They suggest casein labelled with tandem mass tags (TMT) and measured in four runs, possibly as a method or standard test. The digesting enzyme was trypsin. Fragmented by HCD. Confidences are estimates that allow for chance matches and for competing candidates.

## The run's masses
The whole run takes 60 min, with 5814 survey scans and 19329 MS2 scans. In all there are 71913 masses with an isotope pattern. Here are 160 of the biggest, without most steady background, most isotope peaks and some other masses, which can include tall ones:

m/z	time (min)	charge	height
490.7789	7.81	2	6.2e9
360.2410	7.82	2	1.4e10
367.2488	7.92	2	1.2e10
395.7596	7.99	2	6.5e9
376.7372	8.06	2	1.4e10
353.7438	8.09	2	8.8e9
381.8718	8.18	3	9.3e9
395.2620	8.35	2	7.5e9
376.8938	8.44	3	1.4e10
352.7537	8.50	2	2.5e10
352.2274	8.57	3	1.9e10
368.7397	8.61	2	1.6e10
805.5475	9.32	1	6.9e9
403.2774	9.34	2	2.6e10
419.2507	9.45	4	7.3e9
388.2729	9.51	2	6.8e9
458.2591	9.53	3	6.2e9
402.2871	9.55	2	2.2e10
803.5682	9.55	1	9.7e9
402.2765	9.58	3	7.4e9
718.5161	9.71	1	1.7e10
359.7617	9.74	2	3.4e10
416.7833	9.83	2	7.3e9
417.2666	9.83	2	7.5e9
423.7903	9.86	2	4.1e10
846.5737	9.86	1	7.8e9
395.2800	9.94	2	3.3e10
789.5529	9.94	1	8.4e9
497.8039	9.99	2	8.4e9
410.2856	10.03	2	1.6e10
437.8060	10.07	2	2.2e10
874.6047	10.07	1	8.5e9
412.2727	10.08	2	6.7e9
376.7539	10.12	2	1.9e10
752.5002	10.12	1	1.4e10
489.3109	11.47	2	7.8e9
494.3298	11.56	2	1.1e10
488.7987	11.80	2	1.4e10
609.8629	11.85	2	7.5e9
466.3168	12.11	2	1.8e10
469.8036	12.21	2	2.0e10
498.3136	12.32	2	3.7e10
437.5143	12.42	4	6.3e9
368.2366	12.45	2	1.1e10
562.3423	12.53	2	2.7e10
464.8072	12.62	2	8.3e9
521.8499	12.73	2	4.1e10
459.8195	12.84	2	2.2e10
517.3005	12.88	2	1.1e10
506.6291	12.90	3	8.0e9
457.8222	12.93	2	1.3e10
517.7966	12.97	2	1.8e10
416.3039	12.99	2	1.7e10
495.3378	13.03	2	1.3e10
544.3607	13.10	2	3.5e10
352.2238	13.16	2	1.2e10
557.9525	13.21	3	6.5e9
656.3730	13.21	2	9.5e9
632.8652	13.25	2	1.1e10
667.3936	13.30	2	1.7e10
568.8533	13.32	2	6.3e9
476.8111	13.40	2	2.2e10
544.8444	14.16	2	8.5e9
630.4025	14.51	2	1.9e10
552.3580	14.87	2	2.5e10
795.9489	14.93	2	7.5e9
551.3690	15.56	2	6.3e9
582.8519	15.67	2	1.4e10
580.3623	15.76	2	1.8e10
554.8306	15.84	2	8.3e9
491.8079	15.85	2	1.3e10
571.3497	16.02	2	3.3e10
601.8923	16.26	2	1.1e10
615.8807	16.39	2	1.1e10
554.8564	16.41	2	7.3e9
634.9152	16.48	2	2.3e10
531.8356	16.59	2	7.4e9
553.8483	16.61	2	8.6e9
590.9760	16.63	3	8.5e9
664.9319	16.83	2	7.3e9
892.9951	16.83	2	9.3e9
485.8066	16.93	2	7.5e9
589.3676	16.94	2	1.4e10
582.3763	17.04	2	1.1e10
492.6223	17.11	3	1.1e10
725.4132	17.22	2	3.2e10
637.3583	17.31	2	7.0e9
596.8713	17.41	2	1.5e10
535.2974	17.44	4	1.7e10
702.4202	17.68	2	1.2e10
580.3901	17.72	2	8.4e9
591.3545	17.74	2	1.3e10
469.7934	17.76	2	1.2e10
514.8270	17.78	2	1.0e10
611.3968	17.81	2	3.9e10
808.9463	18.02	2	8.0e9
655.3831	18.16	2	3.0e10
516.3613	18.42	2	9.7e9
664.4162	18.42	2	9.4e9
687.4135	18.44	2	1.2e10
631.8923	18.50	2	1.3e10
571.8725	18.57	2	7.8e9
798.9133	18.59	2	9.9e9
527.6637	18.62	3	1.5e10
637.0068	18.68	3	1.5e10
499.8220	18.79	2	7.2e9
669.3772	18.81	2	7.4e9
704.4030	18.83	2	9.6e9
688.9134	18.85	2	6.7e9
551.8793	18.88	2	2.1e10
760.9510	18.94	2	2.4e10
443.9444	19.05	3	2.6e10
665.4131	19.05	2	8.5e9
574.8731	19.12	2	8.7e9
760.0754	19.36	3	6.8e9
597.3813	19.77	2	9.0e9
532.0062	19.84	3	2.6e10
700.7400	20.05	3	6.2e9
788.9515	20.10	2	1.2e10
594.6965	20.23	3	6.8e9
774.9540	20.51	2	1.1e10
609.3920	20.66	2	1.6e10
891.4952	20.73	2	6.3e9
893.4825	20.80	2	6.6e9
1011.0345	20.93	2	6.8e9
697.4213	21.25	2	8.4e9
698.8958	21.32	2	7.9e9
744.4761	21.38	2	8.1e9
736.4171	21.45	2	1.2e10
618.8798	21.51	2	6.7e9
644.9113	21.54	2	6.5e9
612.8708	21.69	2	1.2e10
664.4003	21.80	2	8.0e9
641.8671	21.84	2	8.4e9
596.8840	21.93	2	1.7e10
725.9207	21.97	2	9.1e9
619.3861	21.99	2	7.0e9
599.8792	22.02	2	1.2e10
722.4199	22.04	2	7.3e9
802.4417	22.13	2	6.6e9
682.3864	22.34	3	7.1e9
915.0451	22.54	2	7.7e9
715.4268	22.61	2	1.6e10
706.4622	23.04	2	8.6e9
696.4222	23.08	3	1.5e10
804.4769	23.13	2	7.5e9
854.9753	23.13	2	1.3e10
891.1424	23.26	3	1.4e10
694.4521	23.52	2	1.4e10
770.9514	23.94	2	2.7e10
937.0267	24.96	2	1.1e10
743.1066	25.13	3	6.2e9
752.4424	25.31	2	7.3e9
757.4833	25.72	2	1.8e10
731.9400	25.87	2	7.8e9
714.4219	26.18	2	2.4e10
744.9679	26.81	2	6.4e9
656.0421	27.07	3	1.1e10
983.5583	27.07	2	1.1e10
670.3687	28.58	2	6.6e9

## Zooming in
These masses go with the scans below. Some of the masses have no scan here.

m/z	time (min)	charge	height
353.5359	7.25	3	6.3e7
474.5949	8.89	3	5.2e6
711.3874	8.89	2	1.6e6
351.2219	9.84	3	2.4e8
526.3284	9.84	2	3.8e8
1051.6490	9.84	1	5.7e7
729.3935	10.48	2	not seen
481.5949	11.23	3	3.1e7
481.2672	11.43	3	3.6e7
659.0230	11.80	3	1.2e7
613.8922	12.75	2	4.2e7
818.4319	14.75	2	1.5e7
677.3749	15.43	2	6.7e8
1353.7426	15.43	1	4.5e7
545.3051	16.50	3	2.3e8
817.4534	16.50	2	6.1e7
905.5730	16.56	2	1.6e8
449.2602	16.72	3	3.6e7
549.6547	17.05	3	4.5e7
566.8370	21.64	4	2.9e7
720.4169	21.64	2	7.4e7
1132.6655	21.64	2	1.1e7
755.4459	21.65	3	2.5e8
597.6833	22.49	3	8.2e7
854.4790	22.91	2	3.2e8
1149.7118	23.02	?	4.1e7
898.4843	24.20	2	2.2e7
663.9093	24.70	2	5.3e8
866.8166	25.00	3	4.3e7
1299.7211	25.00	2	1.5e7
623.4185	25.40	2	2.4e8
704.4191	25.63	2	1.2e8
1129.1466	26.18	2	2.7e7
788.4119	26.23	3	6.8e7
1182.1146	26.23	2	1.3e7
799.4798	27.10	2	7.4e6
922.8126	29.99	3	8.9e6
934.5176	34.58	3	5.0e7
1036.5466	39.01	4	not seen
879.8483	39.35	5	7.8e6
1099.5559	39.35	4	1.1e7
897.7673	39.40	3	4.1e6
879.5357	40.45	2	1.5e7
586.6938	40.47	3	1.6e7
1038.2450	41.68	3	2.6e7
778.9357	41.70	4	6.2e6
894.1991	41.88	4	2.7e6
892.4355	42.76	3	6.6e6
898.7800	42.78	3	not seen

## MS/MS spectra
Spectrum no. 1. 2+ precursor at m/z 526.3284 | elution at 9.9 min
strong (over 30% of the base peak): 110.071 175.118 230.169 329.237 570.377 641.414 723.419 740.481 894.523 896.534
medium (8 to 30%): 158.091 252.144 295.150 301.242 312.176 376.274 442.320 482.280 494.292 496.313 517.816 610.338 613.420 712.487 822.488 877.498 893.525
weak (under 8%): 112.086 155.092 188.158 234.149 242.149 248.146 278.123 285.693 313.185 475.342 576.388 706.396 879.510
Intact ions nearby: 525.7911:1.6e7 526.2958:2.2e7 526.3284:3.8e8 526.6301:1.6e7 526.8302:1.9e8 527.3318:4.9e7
Assignment: [+229.1629]-VLQAVHR
Estimated confidence: very high
Fragment assignments:
* 110.071 = immonium H
* 112.086 = immonium R-NH3
* 158.091 = y1-NH3
* 175.118 = y1
* 230.169 = whole tag
* 242.149 = int LQ
* 295.150 = y2-NH3
* 301.242 = a1
* 312.176 = y2
* 313.185 = int LQA
* 329.237 = b1
* 442.320 = b2
* 482.280 = y4
* 517.816 = p-NH3²⁺
* 570.377 = b3
* 610.338 = y5
* 613.420 = a4
* 641.414 = b4
* 706.396 = y6-NH3
* 712.487 = a5
* 723.419 = y6
* 740.481 = b5

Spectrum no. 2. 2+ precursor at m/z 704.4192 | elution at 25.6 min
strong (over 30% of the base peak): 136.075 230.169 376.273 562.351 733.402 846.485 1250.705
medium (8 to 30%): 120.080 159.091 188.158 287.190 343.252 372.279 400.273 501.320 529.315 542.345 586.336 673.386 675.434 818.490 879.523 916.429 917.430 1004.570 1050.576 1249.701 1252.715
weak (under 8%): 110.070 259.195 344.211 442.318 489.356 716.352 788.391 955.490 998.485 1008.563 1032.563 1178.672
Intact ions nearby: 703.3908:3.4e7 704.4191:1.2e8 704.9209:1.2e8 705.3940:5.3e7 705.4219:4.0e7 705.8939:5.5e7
Assignment: [+229.1629]-GLEGFLWK[+229.1629]
Estimated confidence: very high
Fragment assignments:
* 120.080 = immonium F
* 159.091 = immonium W
* 230.169 = whole tag
* 259.195 = a1
* 287.190 = b1
* 372.279 = a2
* 376.273 = y1
* 400.273 = b2
* 501.320 = a3
* 529.315 = b3
* 562.351 = y2
* 586.336 = b4
* 675.434 = y3
* 733.402 = b5
* 818.490 = a6
* 846.485 = b6
* 879.523 = y5
* 1004.570 = a7
* 1008.563 = y6
* 1032.563 = b7

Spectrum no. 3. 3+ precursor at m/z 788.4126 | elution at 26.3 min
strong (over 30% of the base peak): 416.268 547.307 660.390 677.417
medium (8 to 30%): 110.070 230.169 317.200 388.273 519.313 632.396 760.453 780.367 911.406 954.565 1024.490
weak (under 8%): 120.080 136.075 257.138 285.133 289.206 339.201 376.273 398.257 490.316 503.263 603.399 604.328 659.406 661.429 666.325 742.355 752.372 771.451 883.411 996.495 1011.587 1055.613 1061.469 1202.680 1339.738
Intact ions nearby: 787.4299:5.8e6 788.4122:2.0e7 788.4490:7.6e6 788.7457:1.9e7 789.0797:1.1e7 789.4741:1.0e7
Assignment: [+229.1629]-ESGYNMIHFTPLQALGLSR
Estimated confidence: high
Fragment assignments:
* 110.070 = immonium H
* 120.080 = immonium F
* 136.075 = immonium Y
* 230.169 = whole tag
* 339.201 = int PLQ
* 503.263 = b3
* 666.325 = b4
* 752.372 = a5
* 780.367 = b5
* 883.411 = a6
* 911.406 = b6
* 954.565 = y9
* 996.495 = a7
* 1024.490 = b7
* 1055.613 = y10
* 1202.680 = y11
* 1339.738 = y12

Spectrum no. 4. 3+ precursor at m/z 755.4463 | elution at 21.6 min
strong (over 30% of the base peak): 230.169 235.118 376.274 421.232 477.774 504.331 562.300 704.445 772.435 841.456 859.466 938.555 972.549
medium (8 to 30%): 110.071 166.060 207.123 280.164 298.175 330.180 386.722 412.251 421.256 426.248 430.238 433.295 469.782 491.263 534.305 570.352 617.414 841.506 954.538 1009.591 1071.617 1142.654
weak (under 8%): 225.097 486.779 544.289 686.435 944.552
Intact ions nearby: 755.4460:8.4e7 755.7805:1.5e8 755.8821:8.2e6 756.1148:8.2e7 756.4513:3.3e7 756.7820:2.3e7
Assignment: [+229.1629]-SSSAPLSLVALAPHSIQK[+229.1629]
Estimated confidence: very high
Fragment assignments:
* 110.071 = immonium H
* 207.123 = int PH-CO
* 225.097 = int HS
* 230.169 = whole tag
* 235.118 = int PH
* 280.164 = int PLS-H2O
* 298.175 = int PLS
* 376.274 = y1
* 412.251 = y5-H2O²⁺
* 421.256 = y5²⁺
* 469.782 = y6²⁺
* 491.263 = b3
* 504.331 = y2
* 534.305 = a4
* 544.289 = b4-H2O
* 562.300 = b4
* 617.414 = y3
* 686.435 = y4-H2O
* 704.445 = y4
* 772.435 = b6
* 841.456 = b7-H2O
* 841.506 = y5
* 859.466 = b7
* 938.555 = y6
* 944.552 = a8
* 954.538 = b8-H2O
* 972.549 = b8
* 1009.591 = y7
* 1071.617 = b9
* 1142.654 = b10

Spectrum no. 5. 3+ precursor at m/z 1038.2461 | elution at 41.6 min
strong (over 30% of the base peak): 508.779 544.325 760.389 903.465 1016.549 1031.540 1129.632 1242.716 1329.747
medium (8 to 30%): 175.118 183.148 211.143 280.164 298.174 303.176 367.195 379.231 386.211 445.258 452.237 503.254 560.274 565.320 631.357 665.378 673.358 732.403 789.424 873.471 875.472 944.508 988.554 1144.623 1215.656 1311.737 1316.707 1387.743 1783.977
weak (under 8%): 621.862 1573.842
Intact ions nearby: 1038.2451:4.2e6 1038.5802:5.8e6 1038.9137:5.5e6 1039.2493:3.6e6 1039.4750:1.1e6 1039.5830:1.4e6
Assignment: [+229.1629]-SGAVSTGNILLSPLSVATALSALSLGAEQR
Estimated confidence: very high
Fragment assignments:
* 175.118 = y1
* 183.148 = int PL-CO
* 211.143 = int PL
* 280.164 = int LSP-H2O
* 298.174 = int LSP
* 303.176 = y2
* 445.258 = b3
* 503.254 = y4
* 544.325 = b4
* 560.274 = y5
* 631.357 = b5
* 673.358 = y6
* 732.403 = b6
* 760.389 = y7
* 789.424 = b7
* 873.471 = y8
* 875.472 = a8
* 903.465 = b8
* 944.508 = y9
* 988.554 = a9
* 1016.549 = b9
* 1031.540 = y10
* 1129.632 = b10
* 1144.623 = y11
* 1215.656 = y12
* 1242.716 = b11
* 1311.737 = b12-H2O
* 1316.707 = y13
* 1329.747 = b12
* 1387.743 = y14
* 1573.842 = y16
* 1783.977 = y18

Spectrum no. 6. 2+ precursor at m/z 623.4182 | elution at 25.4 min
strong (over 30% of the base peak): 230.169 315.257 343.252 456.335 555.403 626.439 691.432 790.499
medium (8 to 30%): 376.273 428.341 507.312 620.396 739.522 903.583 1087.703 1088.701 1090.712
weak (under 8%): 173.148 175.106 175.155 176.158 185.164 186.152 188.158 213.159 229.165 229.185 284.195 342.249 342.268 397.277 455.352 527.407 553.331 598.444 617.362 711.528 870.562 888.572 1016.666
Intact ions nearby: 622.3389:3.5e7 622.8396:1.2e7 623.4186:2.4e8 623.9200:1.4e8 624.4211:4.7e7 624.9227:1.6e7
Assignment: [+229.1629]-LIVALMK[+229.1629]
Estimated confidence: very high
Fragment assignments:
* 185.164 = int IV-CO
* 213.159 = int IV
* 230.169 = whole tag
* 284.195 = int IVA
* 315.257 = a1
* 343.252 = b1
* 376.273 = y1
* 397.277 = int IVAL
* 428.341 = a2
* 456.335 = b2
* 507.312 = y2
* 527.407 = a3
* 555.403 = b3
* 598.444 = a4
* 620.396 = y3
* 626.439 = b4
* 691.432 = y4
* 711.528 = a5
* 739.522 = b5
* 790.499 = y5
* 870.562 = b6
* 903.583 = y6

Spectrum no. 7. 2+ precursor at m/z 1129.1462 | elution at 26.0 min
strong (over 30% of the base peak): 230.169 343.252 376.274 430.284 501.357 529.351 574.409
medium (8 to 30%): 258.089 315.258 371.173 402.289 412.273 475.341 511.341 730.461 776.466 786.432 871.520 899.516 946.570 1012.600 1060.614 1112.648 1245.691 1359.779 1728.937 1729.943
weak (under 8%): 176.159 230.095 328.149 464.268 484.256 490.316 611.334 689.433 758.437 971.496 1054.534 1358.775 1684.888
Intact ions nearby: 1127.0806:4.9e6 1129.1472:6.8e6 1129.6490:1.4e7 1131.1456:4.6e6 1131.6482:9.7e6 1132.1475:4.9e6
Assignment: [+229.1629]-LSVPC[+57.0215]ILGQNGISDVVK[+229.1629]
Estimated confidence: very high
Fragment assignments:
* 230.095 = int PC[+57.0215]-CO
* 230.169 = whole tag
* 258.089 = int PC[+57.0215]
* 315.258 = a1
* 343.252 = b1
* 371.173 = int PC[+57.0215]I
* 376.274 = y1
* 402.289 = a2
* 412.273 = b2-H2O
* 430.284 = b2
* 475.341 = y2
* 484.256 = int PC[+57.0215]IL
* 501.357 = a3
* 511.341 = b3-H2O
* 529.351 = b3
* 574.409 = y3
* 689.433 = y4
* 758.437 = a5
* 776.466 = y5
* 786.432 = b5
* 871.520 = a6
* 899.516 = b6
* 946.570 = y7
* 1012.600 = b7
* 1060.614 = y8
* 1245.691 = y10
* 1358.775 = y11
* 1359.779 = y11 13C
* 1728.937 = y14

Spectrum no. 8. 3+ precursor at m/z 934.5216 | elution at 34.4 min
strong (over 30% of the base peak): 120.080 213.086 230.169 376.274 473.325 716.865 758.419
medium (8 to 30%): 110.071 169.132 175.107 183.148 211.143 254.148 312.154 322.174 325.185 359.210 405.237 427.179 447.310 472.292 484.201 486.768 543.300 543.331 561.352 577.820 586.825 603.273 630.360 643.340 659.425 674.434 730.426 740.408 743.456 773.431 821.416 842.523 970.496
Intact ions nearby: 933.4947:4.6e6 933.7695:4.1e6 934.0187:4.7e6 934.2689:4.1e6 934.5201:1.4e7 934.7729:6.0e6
Assignment: [+229.1629]-LSLHEYLSMELLQEAGVSVPK[+229.1629]
Estimated confidence: moderate
Fragment assignments:
* 110.071 = immonium H
* 230.169 = whole tag
* 376.274 = y1
* 405.237 = b5²⁺
* 473.325 = y2
* 486.768 = b6²⁺
* 577.820 = b8-H2O²⁺
* 586.825 = b8²⁺
* 643.340 = b9-H2O²⁺
* 659.425 = y4
* 716.865 = b10²⁺

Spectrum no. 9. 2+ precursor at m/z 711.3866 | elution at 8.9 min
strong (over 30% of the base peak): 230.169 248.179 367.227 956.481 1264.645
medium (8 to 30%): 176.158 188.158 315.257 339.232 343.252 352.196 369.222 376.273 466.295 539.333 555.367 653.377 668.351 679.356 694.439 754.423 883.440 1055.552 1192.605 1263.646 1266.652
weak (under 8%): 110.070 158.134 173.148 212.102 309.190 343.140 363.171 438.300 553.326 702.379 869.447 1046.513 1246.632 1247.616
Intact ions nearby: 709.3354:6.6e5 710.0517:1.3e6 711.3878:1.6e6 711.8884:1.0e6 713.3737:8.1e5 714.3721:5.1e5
Assignment: [+229.1629]-HVSDTNYK[+229.1629]
Estimated confidence: very high
Fragment assignments:
* 110.070 = immonium H
* 230.169 = whole tag
* 339.232 = a1
* 367.227 = b1
* 376.273 = y1
* 438.300 = a2
* 466.295 = b2
* 539.333 = y2
* 553.326 = b3
* 653.377 = y3
* 668.351 = b4
* 702.379 = p-H2O²⁺
* 754.423 = y4
* 869.447 = y5
* 883.440 = b6
* 956.481 = y6
* 1055.552 = y7

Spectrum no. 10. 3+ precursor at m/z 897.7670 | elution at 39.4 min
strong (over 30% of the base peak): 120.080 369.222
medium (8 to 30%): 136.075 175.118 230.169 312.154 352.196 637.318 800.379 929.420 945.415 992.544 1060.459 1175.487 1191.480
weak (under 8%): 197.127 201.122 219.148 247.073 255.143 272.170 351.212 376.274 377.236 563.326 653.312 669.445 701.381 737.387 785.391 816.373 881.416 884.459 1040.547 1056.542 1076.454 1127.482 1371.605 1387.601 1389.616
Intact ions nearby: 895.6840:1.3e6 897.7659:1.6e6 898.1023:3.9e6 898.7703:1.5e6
Assignment: [+229.1629]-FM[+15.9949]EYEMDLTFVGVVGMLDPPR
Estimated confidence: low
Next best: [+229.1629]-FMEYEM[+15.9949]DLTFVGVVGMLDPPR (low)
Fragment assignments, taking the likeliest candidate:
* 120.080 = immonium F
* 136.075 = immonium Y
* 175.118 = y1
* 230.169 = whole tag
* 247.073 = int MD
* 255.143 = y2-NH3
* 272.170 = y2
* 351.212 = y3-H2O
* 352.196 = y3-NH3
* 369.222 = y3
* 377.236 = b1
* 653.312 = b3
* 785.391 = y7
* 816.373 = b4
* 881.416 = b5-CH4SO
* 884.459 = y8
* 945.415 = b5
* 1040.547 = y10
* 1076.454 = b6
* 1127.482 = b7-CH4SO
* 1191.480 = b7
* 1387.601 = b9-H2O

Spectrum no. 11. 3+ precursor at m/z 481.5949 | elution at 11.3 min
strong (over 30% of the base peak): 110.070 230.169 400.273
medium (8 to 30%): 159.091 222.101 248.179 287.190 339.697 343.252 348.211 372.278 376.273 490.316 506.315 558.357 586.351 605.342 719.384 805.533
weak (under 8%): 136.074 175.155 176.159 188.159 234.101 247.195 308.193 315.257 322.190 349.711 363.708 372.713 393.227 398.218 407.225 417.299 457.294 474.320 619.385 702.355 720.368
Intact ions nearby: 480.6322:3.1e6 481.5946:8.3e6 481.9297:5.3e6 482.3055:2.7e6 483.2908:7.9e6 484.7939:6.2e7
Assignment: [+229.1629]-GIWHN[+0.9840]DNK[+229.1629]
Estimated confidence: high
Fragment assignments:
* 110.070 = immonium H
* 159.091 = immonium W
* 230.169 = whole tag
* 287.190 = b1
* 372.278 = a2
* 376.273 = y1
* 400.273 = b2
* 490.316 = y2
* 558.357 = a3
* 586.351 = b3
* 605.342 = y3
* 702.355 = y4-H2O
* 720.368 = y4

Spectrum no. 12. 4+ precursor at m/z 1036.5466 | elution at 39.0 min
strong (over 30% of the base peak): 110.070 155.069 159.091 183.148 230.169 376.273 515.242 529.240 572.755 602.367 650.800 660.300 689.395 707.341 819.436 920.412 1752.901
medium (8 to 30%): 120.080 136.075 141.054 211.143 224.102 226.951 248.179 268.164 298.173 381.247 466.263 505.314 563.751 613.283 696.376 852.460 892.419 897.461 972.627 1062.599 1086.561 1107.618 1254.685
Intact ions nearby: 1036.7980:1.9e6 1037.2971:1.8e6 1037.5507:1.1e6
Assignment: [+229.1629]-GDEEPYHSVGLPIGLPLSSVIPYTHFDVQFLEK[+229.1629] selected as M+1
Estimated confidence: high
Fragment assignments:
* 110.070 = immonium H
* 120.080 = immonium F
* 136.075 = immonium Y
* 183.148 = int LP-CO
* 211.143 = int LP
* 230.169 = whole tag
* 268.164 = int GLP
* 298.173 = int PLS
* 376.273 = y1
* 381.247 = int GLPI
* 505.314 = y2
* 529.240 = b7²⁺
* 563.751 = b8-H2O²⁺
* 572.755 = b8²⁺
* 613.283 = b9-H2O²⁺
* 650.800 = b10²⁺
* 660.300 = b4
* 696.376 = y9²⁺
* 707.341 = b11²⁺
* 892.419 = a6
* 897.461 = b15²⁺
* 920.412 = b6
* 1107.618 = y7
* 1254.685 = y8
* 1752.901 = y12

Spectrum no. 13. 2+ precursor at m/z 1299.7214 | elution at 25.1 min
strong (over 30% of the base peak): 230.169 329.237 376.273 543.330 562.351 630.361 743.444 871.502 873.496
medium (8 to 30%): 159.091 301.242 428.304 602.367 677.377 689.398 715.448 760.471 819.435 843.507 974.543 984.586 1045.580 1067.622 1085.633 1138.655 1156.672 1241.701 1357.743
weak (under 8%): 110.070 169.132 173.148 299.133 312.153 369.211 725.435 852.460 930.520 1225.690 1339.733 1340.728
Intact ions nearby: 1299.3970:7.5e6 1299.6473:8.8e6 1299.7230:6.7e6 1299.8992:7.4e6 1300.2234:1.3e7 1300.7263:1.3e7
Assignment: [+229.1629]-VVDSLQLTASNPVATPVDWK[+229.1629]
Estimated confidence: very high
Fragment assignments:
* 159.091 = immonium W
* 230.169 = whole tag
* 299.133 = int SNP
* 301.242 = a1
* 312.153 = int PVD
* 329.237 = b1
* 369.211 = int PVAT
* 376.273 = y1
* 428.304 = b2
* 543.330 = b3
* 562.351 = y2
* 602.367 = a4
* 630.361 = b4
* 677.377 = y3
* 715.448 = a5
* 725.435 = b5-H2O
* 743.444 = b5
* 843.507 = a6
* 871.502 = b6
* 873.496 = y5
* 974.543 = y6
* 984.586 = b7
* 1045.580 = y7
* 1067.622 = b8-H2O
* 1085.633 = b8
* 1138.655 = b9-H2O
* 1156.672 = b9
* 1225.690 = b10-H2O
* 1241.701 = y9
* 1339.733 = b11-H2O
* 1340.728 = b11-NH3
* 1357.743 = b11

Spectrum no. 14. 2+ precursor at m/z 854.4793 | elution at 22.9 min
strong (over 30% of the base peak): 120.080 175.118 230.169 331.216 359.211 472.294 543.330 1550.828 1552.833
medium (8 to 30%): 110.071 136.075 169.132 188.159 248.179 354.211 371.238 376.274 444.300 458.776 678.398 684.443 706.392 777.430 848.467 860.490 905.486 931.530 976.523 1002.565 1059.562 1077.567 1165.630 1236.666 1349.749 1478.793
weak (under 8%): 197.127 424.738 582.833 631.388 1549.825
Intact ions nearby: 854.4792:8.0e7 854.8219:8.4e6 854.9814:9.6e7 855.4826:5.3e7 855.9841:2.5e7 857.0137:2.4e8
Assignment: [+229.1629]-EIAYAAGATFLPVR
Estimated confidence: very high
Fragment assignments:
* 120.080 = immonium F
* 136.075 = immonium Y
* 169.132 = int PV-CO
* 175.118 = y1
* 197.127 = int PV
* 230.169 = whole tag
* 331.216 = a1
* 354.211 = y3-NH3
* 359.211 = b1
* 371.238 = y3
* 444.300 = a2
* 472.294 = b2
* 543.330 = b3
* 631.388 = y5
* 678.398 = a4
* 706.392 = b4
* 777.430 = b5
* 848.467 = b6
* 860.490 = y8
* 905.486 = b7
* 931.530 = y9
* 976.523 = b8
* 1002.565 = y10
* 1059.562 = b9-H2O
* 1077.567 = b9
* 1165.630 = y11
* 1236.666 = y12
* 1349.749 = y13

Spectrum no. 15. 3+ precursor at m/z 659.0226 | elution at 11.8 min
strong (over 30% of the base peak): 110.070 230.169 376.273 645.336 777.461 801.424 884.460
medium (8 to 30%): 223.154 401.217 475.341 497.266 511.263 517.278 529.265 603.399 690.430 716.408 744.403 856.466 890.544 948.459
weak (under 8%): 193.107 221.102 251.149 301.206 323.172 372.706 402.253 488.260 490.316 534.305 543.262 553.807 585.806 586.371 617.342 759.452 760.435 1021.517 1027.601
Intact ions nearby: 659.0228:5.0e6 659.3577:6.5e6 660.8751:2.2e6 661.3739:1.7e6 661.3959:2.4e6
Assignment: [+229.1629]-ATDQVGM[+15.9949]HISSQVK[+229.1629]
Estimated confidence: very high
Fragment assignments:
* 110.070 = immonium H
* 223.154 = int HI-CO
* 230.169 = whole tag
* 251.149 = int HI
* 301.206 = b1
* 376.273 = y1
* 402.253 = b2
* 475.341 = y2
* 517.278 = b3
* 543.262 = b8²⁺
* 586.371 = y3-NH3
* 603.399 = y3
* 617.342 = a4
* 645.336 = b4
* 690.430 = y4
* 716.408 = a5
* 744.403 = b5
* 759.452 = y5-H2O
* 760.435 = y5-NH3
* 777.461 = y5
* 801.424 = b6
* 884.460 = b7-CH4SO
* 890.544 = y6
* 948.459 = b7
* 1021.517 = b8-CH4SO
* 1027.601 = y7

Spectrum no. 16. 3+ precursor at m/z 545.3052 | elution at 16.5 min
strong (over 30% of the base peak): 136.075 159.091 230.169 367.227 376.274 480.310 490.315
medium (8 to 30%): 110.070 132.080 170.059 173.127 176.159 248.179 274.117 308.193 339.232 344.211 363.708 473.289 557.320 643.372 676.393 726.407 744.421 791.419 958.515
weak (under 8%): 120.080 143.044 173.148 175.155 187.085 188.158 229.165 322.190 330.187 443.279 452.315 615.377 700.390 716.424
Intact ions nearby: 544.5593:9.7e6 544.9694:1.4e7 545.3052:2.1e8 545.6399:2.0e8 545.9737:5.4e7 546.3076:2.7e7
Assignment: [+229.1629]-HLYTVDWNK[+229.1629]
Estimated confidence: very high
Fragment assignments:
* 110.070 = immonium H
* 136.075 = immonium Y
* 159.091 = immonium W
* 230.169 = whole tag
* 322.190 = b3²⁺
* 330.187 = y3-NH3²⁺
* 339.232 = a1
* 363.708 = b4-H2O²⁺
* 367.227 = b1
* 376.274 = y1
* 452.315 = a2
* 473.289 = y2-NH3
* 480.310 = b2
* 490.315 = y2
* 615.377 = a3
* 643.372 = b3
* 676.393 = y3
* 716.424 = a4
* 726.407 = b4-H2O
* 744.421 = b4
* 791.419 = y4
* 958.515 = b6

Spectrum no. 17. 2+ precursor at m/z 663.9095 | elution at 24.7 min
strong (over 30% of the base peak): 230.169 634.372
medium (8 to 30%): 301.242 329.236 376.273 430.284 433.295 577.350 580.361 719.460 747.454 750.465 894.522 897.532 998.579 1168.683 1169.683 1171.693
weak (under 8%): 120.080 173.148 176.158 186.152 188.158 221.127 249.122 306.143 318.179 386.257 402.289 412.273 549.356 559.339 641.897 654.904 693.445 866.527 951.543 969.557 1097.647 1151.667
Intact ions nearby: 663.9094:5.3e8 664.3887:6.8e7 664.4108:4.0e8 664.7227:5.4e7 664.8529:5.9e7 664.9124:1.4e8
Assignment: [+229.1629]-VTFGLFGK[+229.1629]
Estimated confidence: very high
Fragment assignments:
* 120.080 = immonium F
* 221.127 = int TF-CO
* 230.169 = whole tag
* 249.122 = int TF
* 301.242 = a1
* 306.143 = int TFG
* 318.179 = int FGL
* 329.236 = b1
* 376.273 = y1
* 402.289 = a2
* 412.273 = b2-H2O
* 430.284 = b2
* 433.295 = y2
* 549.356 = a3
* 559.339 = b3-H2O
* 577.350 = b3
* 580.361 = y3
* 634.372 = b4
* 654.904 = p-H2O²⁺
* 693.445 = y4
* 719.460 = a5
* 747.454 = b5
* 750.465 = y5
* 866.527 = a6
* 894.522 = b6
* 897.532 = y6
* 951.543 = b7
* 998.579 = y7

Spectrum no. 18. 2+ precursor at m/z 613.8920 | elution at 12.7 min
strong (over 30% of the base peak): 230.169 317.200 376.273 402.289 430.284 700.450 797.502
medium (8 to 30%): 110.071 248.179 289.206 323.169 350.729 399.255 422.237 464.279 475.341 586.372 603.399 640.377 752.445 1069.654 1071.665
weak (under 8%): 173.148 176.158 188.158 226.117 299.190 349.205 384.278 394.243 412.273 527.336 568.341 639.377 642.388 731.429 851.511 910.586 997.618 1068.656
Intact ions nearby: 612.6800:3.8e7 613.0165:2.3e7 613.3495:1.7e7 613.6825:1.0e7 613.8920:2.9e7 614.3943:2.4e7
Assignment: [+229.1629]-SLPPQVK[+229.1629]
Estimated confidence: very high
Fragment assignments:
* 226.117 = int PQ
* 230.169 = whole tag
* 289.206 = a1
* 317.200 = b1
* 323.169 = int PPQ
* 350.729 = y4²⁺
* 376.273 = y1
* 399.255 = y5²⁺
* 402.289 = a2
* 412.273 = b2-H2O
* 422.237 = int PPQV
* 430.284 = b2
* 475.341 = y2
* 527.336 = b3
* 586.372 = y3-NH3
* 603.399 = y3
* 700.450 = y4
* 752.445 = b5
* 797.502 = y5
* 851.511 = b6
* 910.586 = y6

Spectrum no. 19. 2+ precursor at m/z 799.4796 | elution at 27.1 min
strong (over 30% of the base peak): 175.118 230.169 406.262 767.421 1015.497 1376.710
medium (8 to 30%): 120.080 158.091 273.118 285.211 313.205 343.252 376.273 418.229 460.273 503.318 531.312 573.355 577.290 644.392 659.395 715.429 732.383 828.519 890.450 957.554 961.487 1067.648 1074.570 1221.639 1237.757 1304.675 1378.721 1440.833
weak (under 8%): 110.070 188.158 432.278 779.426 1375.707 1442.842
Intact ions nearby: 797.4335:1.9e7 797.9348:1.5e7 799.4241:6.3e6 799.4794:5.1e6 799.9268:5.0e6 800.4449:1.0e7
Assignment: [+229.1629]-MGLPISLVVAVNR
Estimated confidence: high
Fragment assignments:
* 158.091 = y1-NH3
* 175.118 = y1
* 230.169 = whole tag
* 418.229 = b2
* 503.318 = a3
* 531.312 = b3
* 1067.648 = y10
* 1237.757 = y12
Apparently also in the isolation window: [+229.1629]-M[+15.9949]FLAALESSLDR (2+), giving y5 577.290, b5 779.426, y8 890.450, y9 961.487, y10 1074.570, y11 1221.639

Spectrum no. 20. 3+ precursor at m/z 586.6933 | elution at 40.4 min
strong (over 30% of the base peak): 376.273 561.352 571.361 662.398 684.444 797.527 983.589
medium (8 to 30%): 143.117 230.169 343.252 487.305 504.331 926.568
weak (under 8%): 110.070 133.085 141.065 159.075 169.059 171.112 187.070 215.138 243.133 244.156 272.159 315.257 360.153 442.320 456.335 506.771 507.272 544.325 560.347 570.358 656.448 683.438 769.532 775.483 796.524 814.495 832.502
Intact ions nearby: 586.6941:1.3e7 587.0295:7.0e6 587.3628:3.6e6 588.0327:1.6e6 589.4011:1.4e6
Assignment: [+229.1629]-LLDLLEGLTGQK[+229.1629]
Estimated confidence: very high
Fragment assignments:
* 141.065 = int TG-H2O
* 143.117 = int GL-CO
* 159.075 = int TG
* 169.059 = int EG-H2O
* 171.112 = int GL
* 187.070 = int EG
* 215.138 = int LT
* 230.169 = whole tag
* 243.133 = int LE
* 244.156 = y2-NH3²⁺
* 272.159 = int GLT
* 315.257 = a1
* 343.252 = b1
* 376.273 = y1
* 456.335 = b2
* 487.305 = y2-NH3
* 504.331 = y2
* 544.325 = y3-NH3
* 561.352 = y3
* 571.361 = b3
* 656.448 = a4
* 662.398 = y4
* 684.444 = b4
* 769.532 = a5
* 775.483 = y5
* 797.527 = b5
* 814.495 = y6-H2O
* 832.502 = y6
* 926.568 = b6
* 983.589 = b7

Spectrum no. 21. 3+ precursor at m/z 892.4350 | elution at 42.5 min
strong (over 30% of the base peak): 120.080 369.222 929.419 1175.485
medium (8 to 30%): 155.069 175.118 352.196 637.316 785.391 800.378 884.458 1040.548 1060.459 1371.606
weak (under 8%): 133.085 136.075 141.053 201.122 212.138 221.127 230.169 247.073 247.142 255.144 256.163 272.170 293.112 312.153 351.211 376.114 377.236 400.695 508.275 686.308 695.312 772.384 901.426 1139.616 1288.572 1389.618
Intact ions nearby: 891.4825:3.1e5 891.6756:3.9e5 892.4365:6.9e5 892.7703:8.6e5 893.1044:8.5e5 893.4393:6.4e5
Assignment: [+229.1629]-FMEYEMDLTFVGVVGMLDPPR
Estimated confidence: very high
Fragment assignments:
* 120.080 = immonium F
* 136.075 = immonium Y
* 175.118 = y1
* 230.169 = whole tag
* 247.073 = int MD
* 247.142 = int FV
* 255.144 = y2-NH3
* 256.163 = int VGV
* 272.170 = y2
* 293.112 = int EY
* 351.211 = y3-H2O
* 352.196 = y3-NH3
* 369.222 = y3
* 376.114 = int EMD
* 377.236 = b1
* 508.275 = b2
* 637.316 = b3
* 772.384 = a4
* 785.391 = y7
* 800.378 = b4
* 884.458 = y8
* 901.426 = a5
* 929.419 = b5
* 1040.548 = y10
* 1060.459 = b6
* 1139.616 = y11
* 1175.485 = b7
* 1288.572 = b8
* 1371.606 = b9-H2O
* 1389.618 = b9

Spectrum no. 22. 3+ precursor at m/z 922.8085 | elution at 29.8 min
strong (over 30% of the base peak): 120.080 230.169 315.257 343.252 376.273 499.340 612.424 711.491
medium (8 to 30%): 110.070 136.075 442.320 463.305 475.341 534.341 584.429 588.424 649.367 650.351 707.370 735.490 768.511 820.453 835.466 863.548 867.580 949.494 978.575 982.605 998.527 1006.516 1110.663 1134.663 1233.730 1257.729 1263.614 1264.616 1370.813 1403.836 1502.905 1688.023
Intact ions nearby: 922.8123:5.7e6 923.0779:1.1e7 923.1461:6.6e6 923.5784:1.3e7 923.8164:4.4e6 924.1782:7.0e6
Assignment: [+229.1629]-C[+57.0215]FIGLEGSTSFLNLYSVDASK[+229.1629]
Estimated confidence: very high
Fragment assignments:
* 120.080 = immonium F
* 136.075 = immonium Y
* 230.169 = whole tag
* 376.273 = y1
* 463.305 = y2
* 534.341 = y3
* 649.367 = y4
* 650.351 = b3
* 707.370 = b4
* 820.453 = b5
* 835.466 = y6
* 949.494 = b6
* 998.527 = y7
* 1006.516 = b7
* 1263.614 = b10-H2O
* 1264.616 = b10-H2O 13C

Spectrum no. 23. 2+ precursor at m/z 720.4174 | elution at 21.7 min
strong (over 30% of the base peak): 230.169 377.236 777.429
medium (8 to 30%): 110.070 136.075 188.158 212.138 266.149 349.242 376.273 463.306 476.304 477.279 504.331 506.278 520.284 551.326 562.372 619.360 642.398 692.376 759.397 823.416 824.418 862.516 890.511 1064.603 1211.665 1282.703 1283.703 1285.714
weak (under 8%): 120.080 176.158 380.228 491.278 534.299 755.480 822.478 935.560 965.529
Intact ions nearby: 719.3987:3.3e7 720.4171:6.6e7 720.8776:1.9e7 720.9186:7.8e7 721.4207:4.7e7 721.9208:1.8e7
Assignment: [+229.1629]-FVSEMLQK[+229.1629]
Estimated confidence: very high
Fragment assignments:
* 120.080 = immonium F
* 230.169 = whole tag
* 349.242 = a1
* 376.273 = y1
* 377.236 = b1
* 476.304 = b2
* 504.331 = y2
* 692.376 = b4
* 823.416 = b5
* 824.418 = b5 13C

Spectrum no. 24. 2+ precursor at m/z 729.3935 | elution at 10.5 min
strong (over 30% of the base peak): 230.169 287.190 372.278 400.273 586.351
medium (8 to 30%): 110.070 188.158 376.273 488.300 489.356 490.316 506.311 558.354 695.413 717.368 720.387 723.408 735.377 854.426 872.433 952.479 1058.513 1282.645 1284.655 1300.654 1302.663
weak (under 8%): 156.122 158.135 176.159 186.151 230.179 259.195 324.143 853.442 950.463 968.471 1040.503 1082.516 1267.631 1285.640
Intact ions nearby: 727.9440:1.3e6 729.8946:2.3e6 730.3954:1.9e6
Assignment: none found

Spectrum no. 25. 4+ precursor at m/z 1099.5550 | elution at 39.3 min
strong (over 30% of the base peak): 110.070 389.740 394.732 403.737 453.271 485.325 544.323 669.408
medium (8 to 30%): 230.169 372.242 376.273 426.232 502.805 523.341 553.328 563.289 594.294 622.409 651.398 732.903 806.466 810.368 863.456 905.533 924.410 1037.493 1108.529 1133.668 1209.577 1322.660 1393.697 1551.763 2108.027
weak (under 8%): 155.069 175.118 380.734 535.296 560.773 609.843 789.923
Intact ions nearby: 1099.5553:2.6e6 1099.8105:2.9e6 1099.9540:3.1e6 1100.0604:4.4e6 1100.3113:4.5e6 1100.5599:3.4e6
Assignment: [+229.1629]-AALPSHVVTMLDNFPTNLHPMSQLSAAITALNSESNFAR
Estimated confidence: very high
Fragment assignments:
* 110.070 = immonium H
* 175.118 = y1
* 230.169 = whole tag
* 372.242 = b2
* 394.732 = b6-H2O²⁺
* 403.737 = b6²⁺
* 426.232 = int PTNL
* 453.271 = b7²⁺
* 485.325 = b3
* 502.805 = b8²⁺
* 544.323 = b9-H2O²⁺
* 553.328 = b9²⁺
* 563.289 = int PTNLH
* 594.294 = y5
* 609.843 = b10-H2O²⁺
* 651.398 = b5-H2O
* 669.408 = b5
* 732.903 = b12²⁺
* 789.923 = b13²⁺
* 806.466 = b6
* 810.368 = y7
* 863.456 = b14²⁺
* 905.533 = b7
* 924.410 = y8
* 1037.493 = y9
* 1108.529 = y10
* 1209.577 = y11
* 1322.660 = y12
* 1393.697 = y13
* 1551.763 = y15
* 2108.027 = y20

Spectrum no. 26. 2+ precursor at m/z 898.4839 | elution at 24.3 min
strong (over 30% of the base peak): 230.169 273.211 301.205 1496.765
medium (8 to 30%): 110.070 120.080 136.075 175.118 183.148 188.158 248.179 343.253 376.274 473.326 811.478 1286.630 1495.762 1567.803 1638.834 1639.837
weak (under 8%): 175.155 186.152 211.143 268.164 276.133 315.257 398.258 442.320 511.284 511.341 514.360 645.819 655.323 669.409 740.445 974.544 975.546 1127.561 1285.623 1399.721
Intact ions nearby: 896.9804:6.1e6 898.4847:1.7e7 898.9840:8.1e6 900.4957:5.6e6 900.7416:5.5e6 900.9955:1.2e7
Assignment: [+229.1629]-APLGTAAYFQC[+57.0215]LVR
Estimated confidence: low
Next best: [+229.1629]-APIGTAAYFQC[+57.0215]LVR (low)
Fragment assignments, taking the likeliest candidate:
* 120.080 = immonium F
* 136.075 = immonium Y
* 175.118 = y1
* 230.169 = whole tag
* 268.164 = int PLG
* 273.211 = a1
* 301.205 = b1
* 398.258 = b2
* 511.284 = int PLGTAA
* 511.341 = b3
* 669.409 = b5
* 740.445 = b6
* 811.478 = b7
* 974.544 = b8
* 975.546 = b8 13C
* 1127.561 = y9
* 1285.623 = y11
* 1286.630 = y11 13C
* 1495.762 = y13

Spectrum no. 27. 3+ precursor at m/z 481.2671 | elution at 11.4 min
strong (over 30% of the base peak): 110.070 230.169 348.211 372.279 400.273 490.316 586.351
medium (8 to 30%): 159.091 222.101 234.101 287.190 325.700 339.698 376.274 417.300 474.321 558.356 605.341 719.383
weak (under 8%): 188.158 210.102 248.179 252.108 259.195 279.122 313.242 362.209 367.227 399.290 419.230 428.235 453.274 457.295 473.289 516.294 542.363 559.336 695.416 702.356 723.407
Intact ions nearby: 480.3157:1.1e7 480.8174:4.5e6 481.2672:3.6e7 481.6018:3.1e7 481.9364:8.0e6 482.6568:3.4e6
Relative to scan 11, this peptide measures about 0.98 Da lighter. Shared peaks include scan 11's b1, b2, b3, y1, y2 and y3. Shifted by that mass: that scan's y4 to 719.383.
Assignment: [+229.1629]-GIWHNDNK[+229.1629]
Estimated confidence: very high
Fragment assignments:
* 110.070 = immonium H
* 159.091 = immonium W
* 230.169 = whole tag
* 252.108 = int HN
* 259.195 = a1
* 287.190 = b1
* 362.209 = b4²⁺
* 372.279 = a2
* 376.274 = y1
* 400.273 = b2
* 419.230 = b5²⁺
* 473.289 = y2-NH3
* 490.316 = y2
* 558.356 = a3
* 586.351 = b3
* 605.341 = y3
* 695.416 = a4
* 702.356 = y4-NH3
* 719.383 = y4
* 723.407 = b4

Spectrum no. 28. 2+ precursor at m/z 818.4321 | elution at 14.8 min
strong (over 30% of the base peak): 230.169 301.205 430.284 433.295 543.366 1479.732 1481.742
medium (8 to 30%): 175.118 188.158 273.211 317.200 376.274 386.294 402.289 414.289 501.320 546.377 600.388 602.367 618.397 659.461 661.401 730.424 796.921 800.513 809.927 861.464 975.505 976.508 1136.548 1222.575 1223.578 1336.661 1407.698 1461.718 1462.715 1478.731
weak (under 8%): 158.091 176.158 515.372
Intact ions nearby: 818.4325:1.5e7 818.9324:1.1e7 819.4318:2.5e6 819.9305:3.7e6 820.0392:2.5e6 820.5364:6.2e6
Assignment: [+229.1629]-ALSTQMNITSGQR
Estimated confidence: very high
Fragment assignments:
* 158.091 = y1-NH3
* 175.118 = y1
* 230.169 = whole tag
* 273.211 = a1
* 301.205 = b1
* 386.294 = a2
* 414.289 = b2
* 501.320 = b3
* 602.367 = b4
* 730.424 = b5
* 861.464 = b6
* 975.505 = b7
* 976.508 = b7 13C
* 1222.575 = y11

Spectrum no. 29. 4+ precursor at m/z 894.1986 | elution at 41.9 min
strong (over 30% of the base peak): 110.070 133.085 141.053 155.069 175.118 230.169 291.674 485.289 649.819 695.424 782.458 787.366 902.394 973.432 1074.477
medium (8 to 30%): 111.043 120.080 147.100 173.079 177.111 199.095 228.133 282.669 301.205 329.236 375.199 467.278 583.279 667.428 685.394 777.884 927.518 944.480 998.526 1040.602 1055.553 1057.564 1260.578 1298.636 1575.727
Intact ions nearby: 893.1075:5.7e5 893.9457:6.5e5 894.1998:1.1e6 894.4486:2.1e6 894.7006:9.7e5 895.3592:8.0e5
Assignment: [+229.1629]-APSPISSEGNELLVQFVSDLSVTADGFSASYR selected as M+1
Estimated confidence: high
Fragment assignments:
* 120.080 = immonium F
* 175.118 = y1
* 228.133 = int VQ
* 230.169 = whole tag
* 301.205 = b1
* 375.199 = int VQF
* 467.278 = b3-H2O
* 485.289 = b3
* 583.279 = y5
* 667.428 = a5
* 695.424 = b5
* 782.458 = b6
* 787.366 = y7
* 902.394 = y8
* 973.432 = y9
* 998.526 = b8
* 1055.553 = b9
* 1074.477 = y10
* 1260.578 = y12
* 1298.636 = b11
* 1575.727 = y15

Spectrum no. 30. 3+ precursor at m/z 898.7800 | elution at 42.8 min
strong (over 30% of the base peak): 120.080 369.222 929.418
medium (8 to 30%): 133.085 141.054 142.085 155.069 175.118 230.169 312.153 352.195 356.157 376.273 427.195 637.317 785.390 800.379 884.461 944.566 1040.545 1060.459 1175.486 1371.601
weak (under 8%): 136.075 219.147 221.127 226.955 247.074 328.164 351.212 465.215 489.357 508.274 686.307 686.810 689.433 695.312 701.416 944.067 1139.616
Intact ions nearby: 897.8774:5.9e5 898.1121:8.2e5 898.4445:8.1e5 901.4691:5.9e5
Assignment: [+229.1629]-FMEYEM[+15.9949]DLTFVGVVGMLDPPR selected as M+3
Estimated confidence: high
Fragment assignments:
* 120.080 = immonium F
* 136.075 = immonium Y
* 175.118 = y1
* 230.169 = whole tag
* 351.212 = y3-H2O
* 352.195 = y3-NH3
* 369.222 = y3
* 508.274 = b2
* 637.317 = b3
* 785.390 = y7
* 800.379 = b4
* 884.461 = y8
* 929.418 = b5
* 1040.545 = y10
* 1139.616 = y11

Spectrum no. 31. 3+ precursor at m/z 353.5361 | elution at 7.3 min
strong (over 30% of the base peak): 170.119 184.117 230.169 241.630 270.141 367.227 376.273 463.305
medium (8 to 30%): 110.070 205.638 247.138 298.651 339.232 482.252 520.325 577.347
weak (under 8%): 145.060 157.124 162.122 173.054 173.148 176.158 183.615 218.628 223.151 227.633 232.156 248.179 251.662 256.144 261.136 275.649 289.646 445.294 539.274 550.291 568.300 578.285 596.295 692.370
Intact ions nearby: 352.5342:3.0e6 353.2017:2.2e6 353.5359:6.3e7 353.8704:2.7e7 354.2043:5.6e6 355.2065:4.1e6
Assignment: unassigned

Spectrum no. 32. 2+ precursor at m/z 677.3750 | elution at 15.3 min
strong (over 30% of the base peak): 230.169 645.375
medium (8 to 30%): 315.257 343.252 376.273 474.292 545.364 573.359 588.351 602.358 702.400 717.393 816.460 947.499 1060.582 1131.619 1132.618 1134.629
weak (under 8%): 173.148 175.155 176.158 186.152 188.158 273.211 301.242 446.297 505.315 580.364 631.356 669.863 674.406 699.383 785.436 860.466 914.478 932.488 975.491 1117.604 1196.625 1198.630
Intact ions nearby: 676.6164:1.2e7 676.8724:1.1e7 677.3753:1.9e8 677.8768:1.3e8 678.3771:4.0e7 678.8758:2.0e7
Assignment: [+229.1629]-LMVEM[+15.9949]EK[+229.1629]
Estimated confidence: very high
Fragment assignments:
* 230.169 = whole tag
* 315.257 = a1
* 343.252 = b1
* 376.273 = y1
* 446.297 = a2
* 474.292 = b2
* 505.315 = y2
* 545.364 = a3
* 573.359 = b3
* 588.351 = y3-CH4SO
* 645.375 = p-CH4SO²⁺
* 674.406 = a4
* 702.400 = b4
* 717.393 = y4-CH4SO
* 785.436 = b5-CH4SO
* 816.460 = y5-CH4SO
* 914.478 = b6-CH4SO
* 947.499 = y6-CH4SO

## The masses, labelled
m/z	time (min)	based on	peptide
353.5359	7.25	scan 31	no label
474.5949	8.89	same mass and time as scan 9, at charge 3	[+229.1629]-HVSDTNYK[+229.1629]
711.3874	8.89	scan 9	[+229.1629]-HVSDTNYK[+229.1629]
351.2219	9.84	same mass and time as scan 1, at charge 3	[+229.1629]-VLQAVHR
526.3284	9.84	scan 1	[+229.1629]-VLQAVHR
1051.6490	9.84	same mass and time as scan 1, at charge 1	[+229.1629]-VLQAVHR
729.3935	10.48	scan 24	no label
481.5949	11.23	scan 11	[+229.1629]-GIWHN[+0.9840]DNK[+229.1629]
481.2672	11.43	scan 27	[+229.1629]-GIWHNDNK[+229.1629]
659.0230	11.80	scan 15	[+229.1629]-ATDQVGM[+15.9949]HISSQVK[+229.1629]
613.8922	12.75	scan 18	[+229.1629]-SLPPQVK[+229.1629]
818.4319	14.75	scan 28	[+229.1629]-ALSTQMNITSGQR
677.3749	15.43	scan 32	[+229.1629]-LMVEM[+15.9949]EK[+229.1629]
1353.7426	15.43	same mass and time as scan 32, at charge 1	[+229.1629]-LMVEM[+15.9949]EK[+229.1629]
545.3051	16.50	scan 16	[+229.1629]-HLYTVDWNK[+229.1629]
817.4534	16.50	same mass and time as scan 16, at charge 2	[+229.1629]-HLYTVDWNK[+229.1629]
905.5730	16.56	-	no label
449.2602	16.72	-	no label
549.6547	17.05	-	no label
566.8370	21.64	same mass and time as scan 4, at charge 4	[+229.1629]-SSSAPLSLVALAPHSIQK[+229.1629]
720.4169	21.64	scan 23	[+229.1629]-FVSEMLQK[+229.1629]
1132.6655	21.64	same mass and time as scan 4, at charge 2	[+229.1629]-SSSAPLSLVALAPHSIQK[+229.1629]
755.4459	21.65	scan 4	[+229.1629]-SSSAPLSLVALAPHSIQK[+229.1629]
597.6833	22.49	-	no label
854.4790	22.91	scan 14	[+229.1629]-EIAYAAGATFLPVR
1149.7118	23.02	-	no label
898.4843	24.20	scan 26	[+229.1629]-APLGTAAYFQC[+57.0215]LVR (I or L uncertain)
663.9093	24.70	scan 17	[+229.1629]-VTFGLFGK[+229.1629]
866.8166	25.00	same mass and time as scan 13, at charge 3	[+229.1629]-VVDSLQLTASNPVATPVDWK[+229.1629]
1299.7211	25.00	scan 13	[+229.1629]-VVDSLQLTASNPVATPVDWK[+229.1629]
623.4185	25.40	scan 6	[+229.1629]-LIVALMK[+229.1629]
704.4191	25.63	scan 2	[+229.1629]-GLEGFLWK[+229.1629]
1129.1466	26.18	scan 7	[+229.1629]-LSVPC[+57.0215]ILGQNGISDVVK[+229.1629]
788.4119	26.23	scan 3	[+229.1629]-ESGYNMIHFTPLQALGLSR
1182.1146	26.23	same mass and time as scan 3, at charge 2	[+229.1629]-ESGYNMIHFTPLQALGLSR
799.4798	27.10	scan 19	[+229.1629]-MGLPISLVVAVNR
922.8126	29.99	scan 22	[+229.1629]-C[+57.0215]FIGLEGSTSFLNLYSVDASK[+229.1629]
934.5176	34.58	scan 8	[+229.1629]-LSLHEYLSMELLQEAGVSVPK[+229.1629] (uncertain)
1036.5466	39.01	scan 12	[+229.1629]-GDEEPYHSVGLPIGLPLSSVIPYTHFDVQFLEK[+229.1629] selected as M+1
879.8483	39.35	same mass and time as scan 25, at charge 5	[+229.1629]-AALPSHVVTMLDNFPTNLHPMSQLSAAITALNSESNFAR
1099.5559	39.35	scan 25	[+229.1629]-AALPSHVVTMLDNFPTNLHPMSQLSAAITALNSESNFAR
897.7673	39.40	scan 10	[+229.1629]-FM[+15.9949]EYEMDLTFVGVVGMLDPPR (site uncertain)
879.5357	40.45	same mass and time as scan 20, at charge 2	[+229.1629]-LLDLLEGLTGQK[+229.1629]
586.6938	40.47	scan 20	[+229.1629]-LLDLLEGLTGQK[+229.1629]
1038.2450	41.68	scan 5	[+229.1629]-SGAVSTGNILLSPLSVATALSALSLGAEQR
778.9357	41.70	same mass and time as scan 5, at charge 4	[+229.1629]-SGAVSTGNILLSPLSVATALSALSLGAEQR
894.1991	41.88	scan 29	[+229.1629]-APSPISSEGNELLVQFVSDLSVTADGFSASYR selected as M+1
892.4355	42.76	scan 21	[+229.1629]-FMEYEMDLTFVGVVGMLDPPR
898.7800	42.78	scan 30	[+229.1629]-FMEYEM[+15.9949]DLTFVGVVGMLDPPR selected as M+3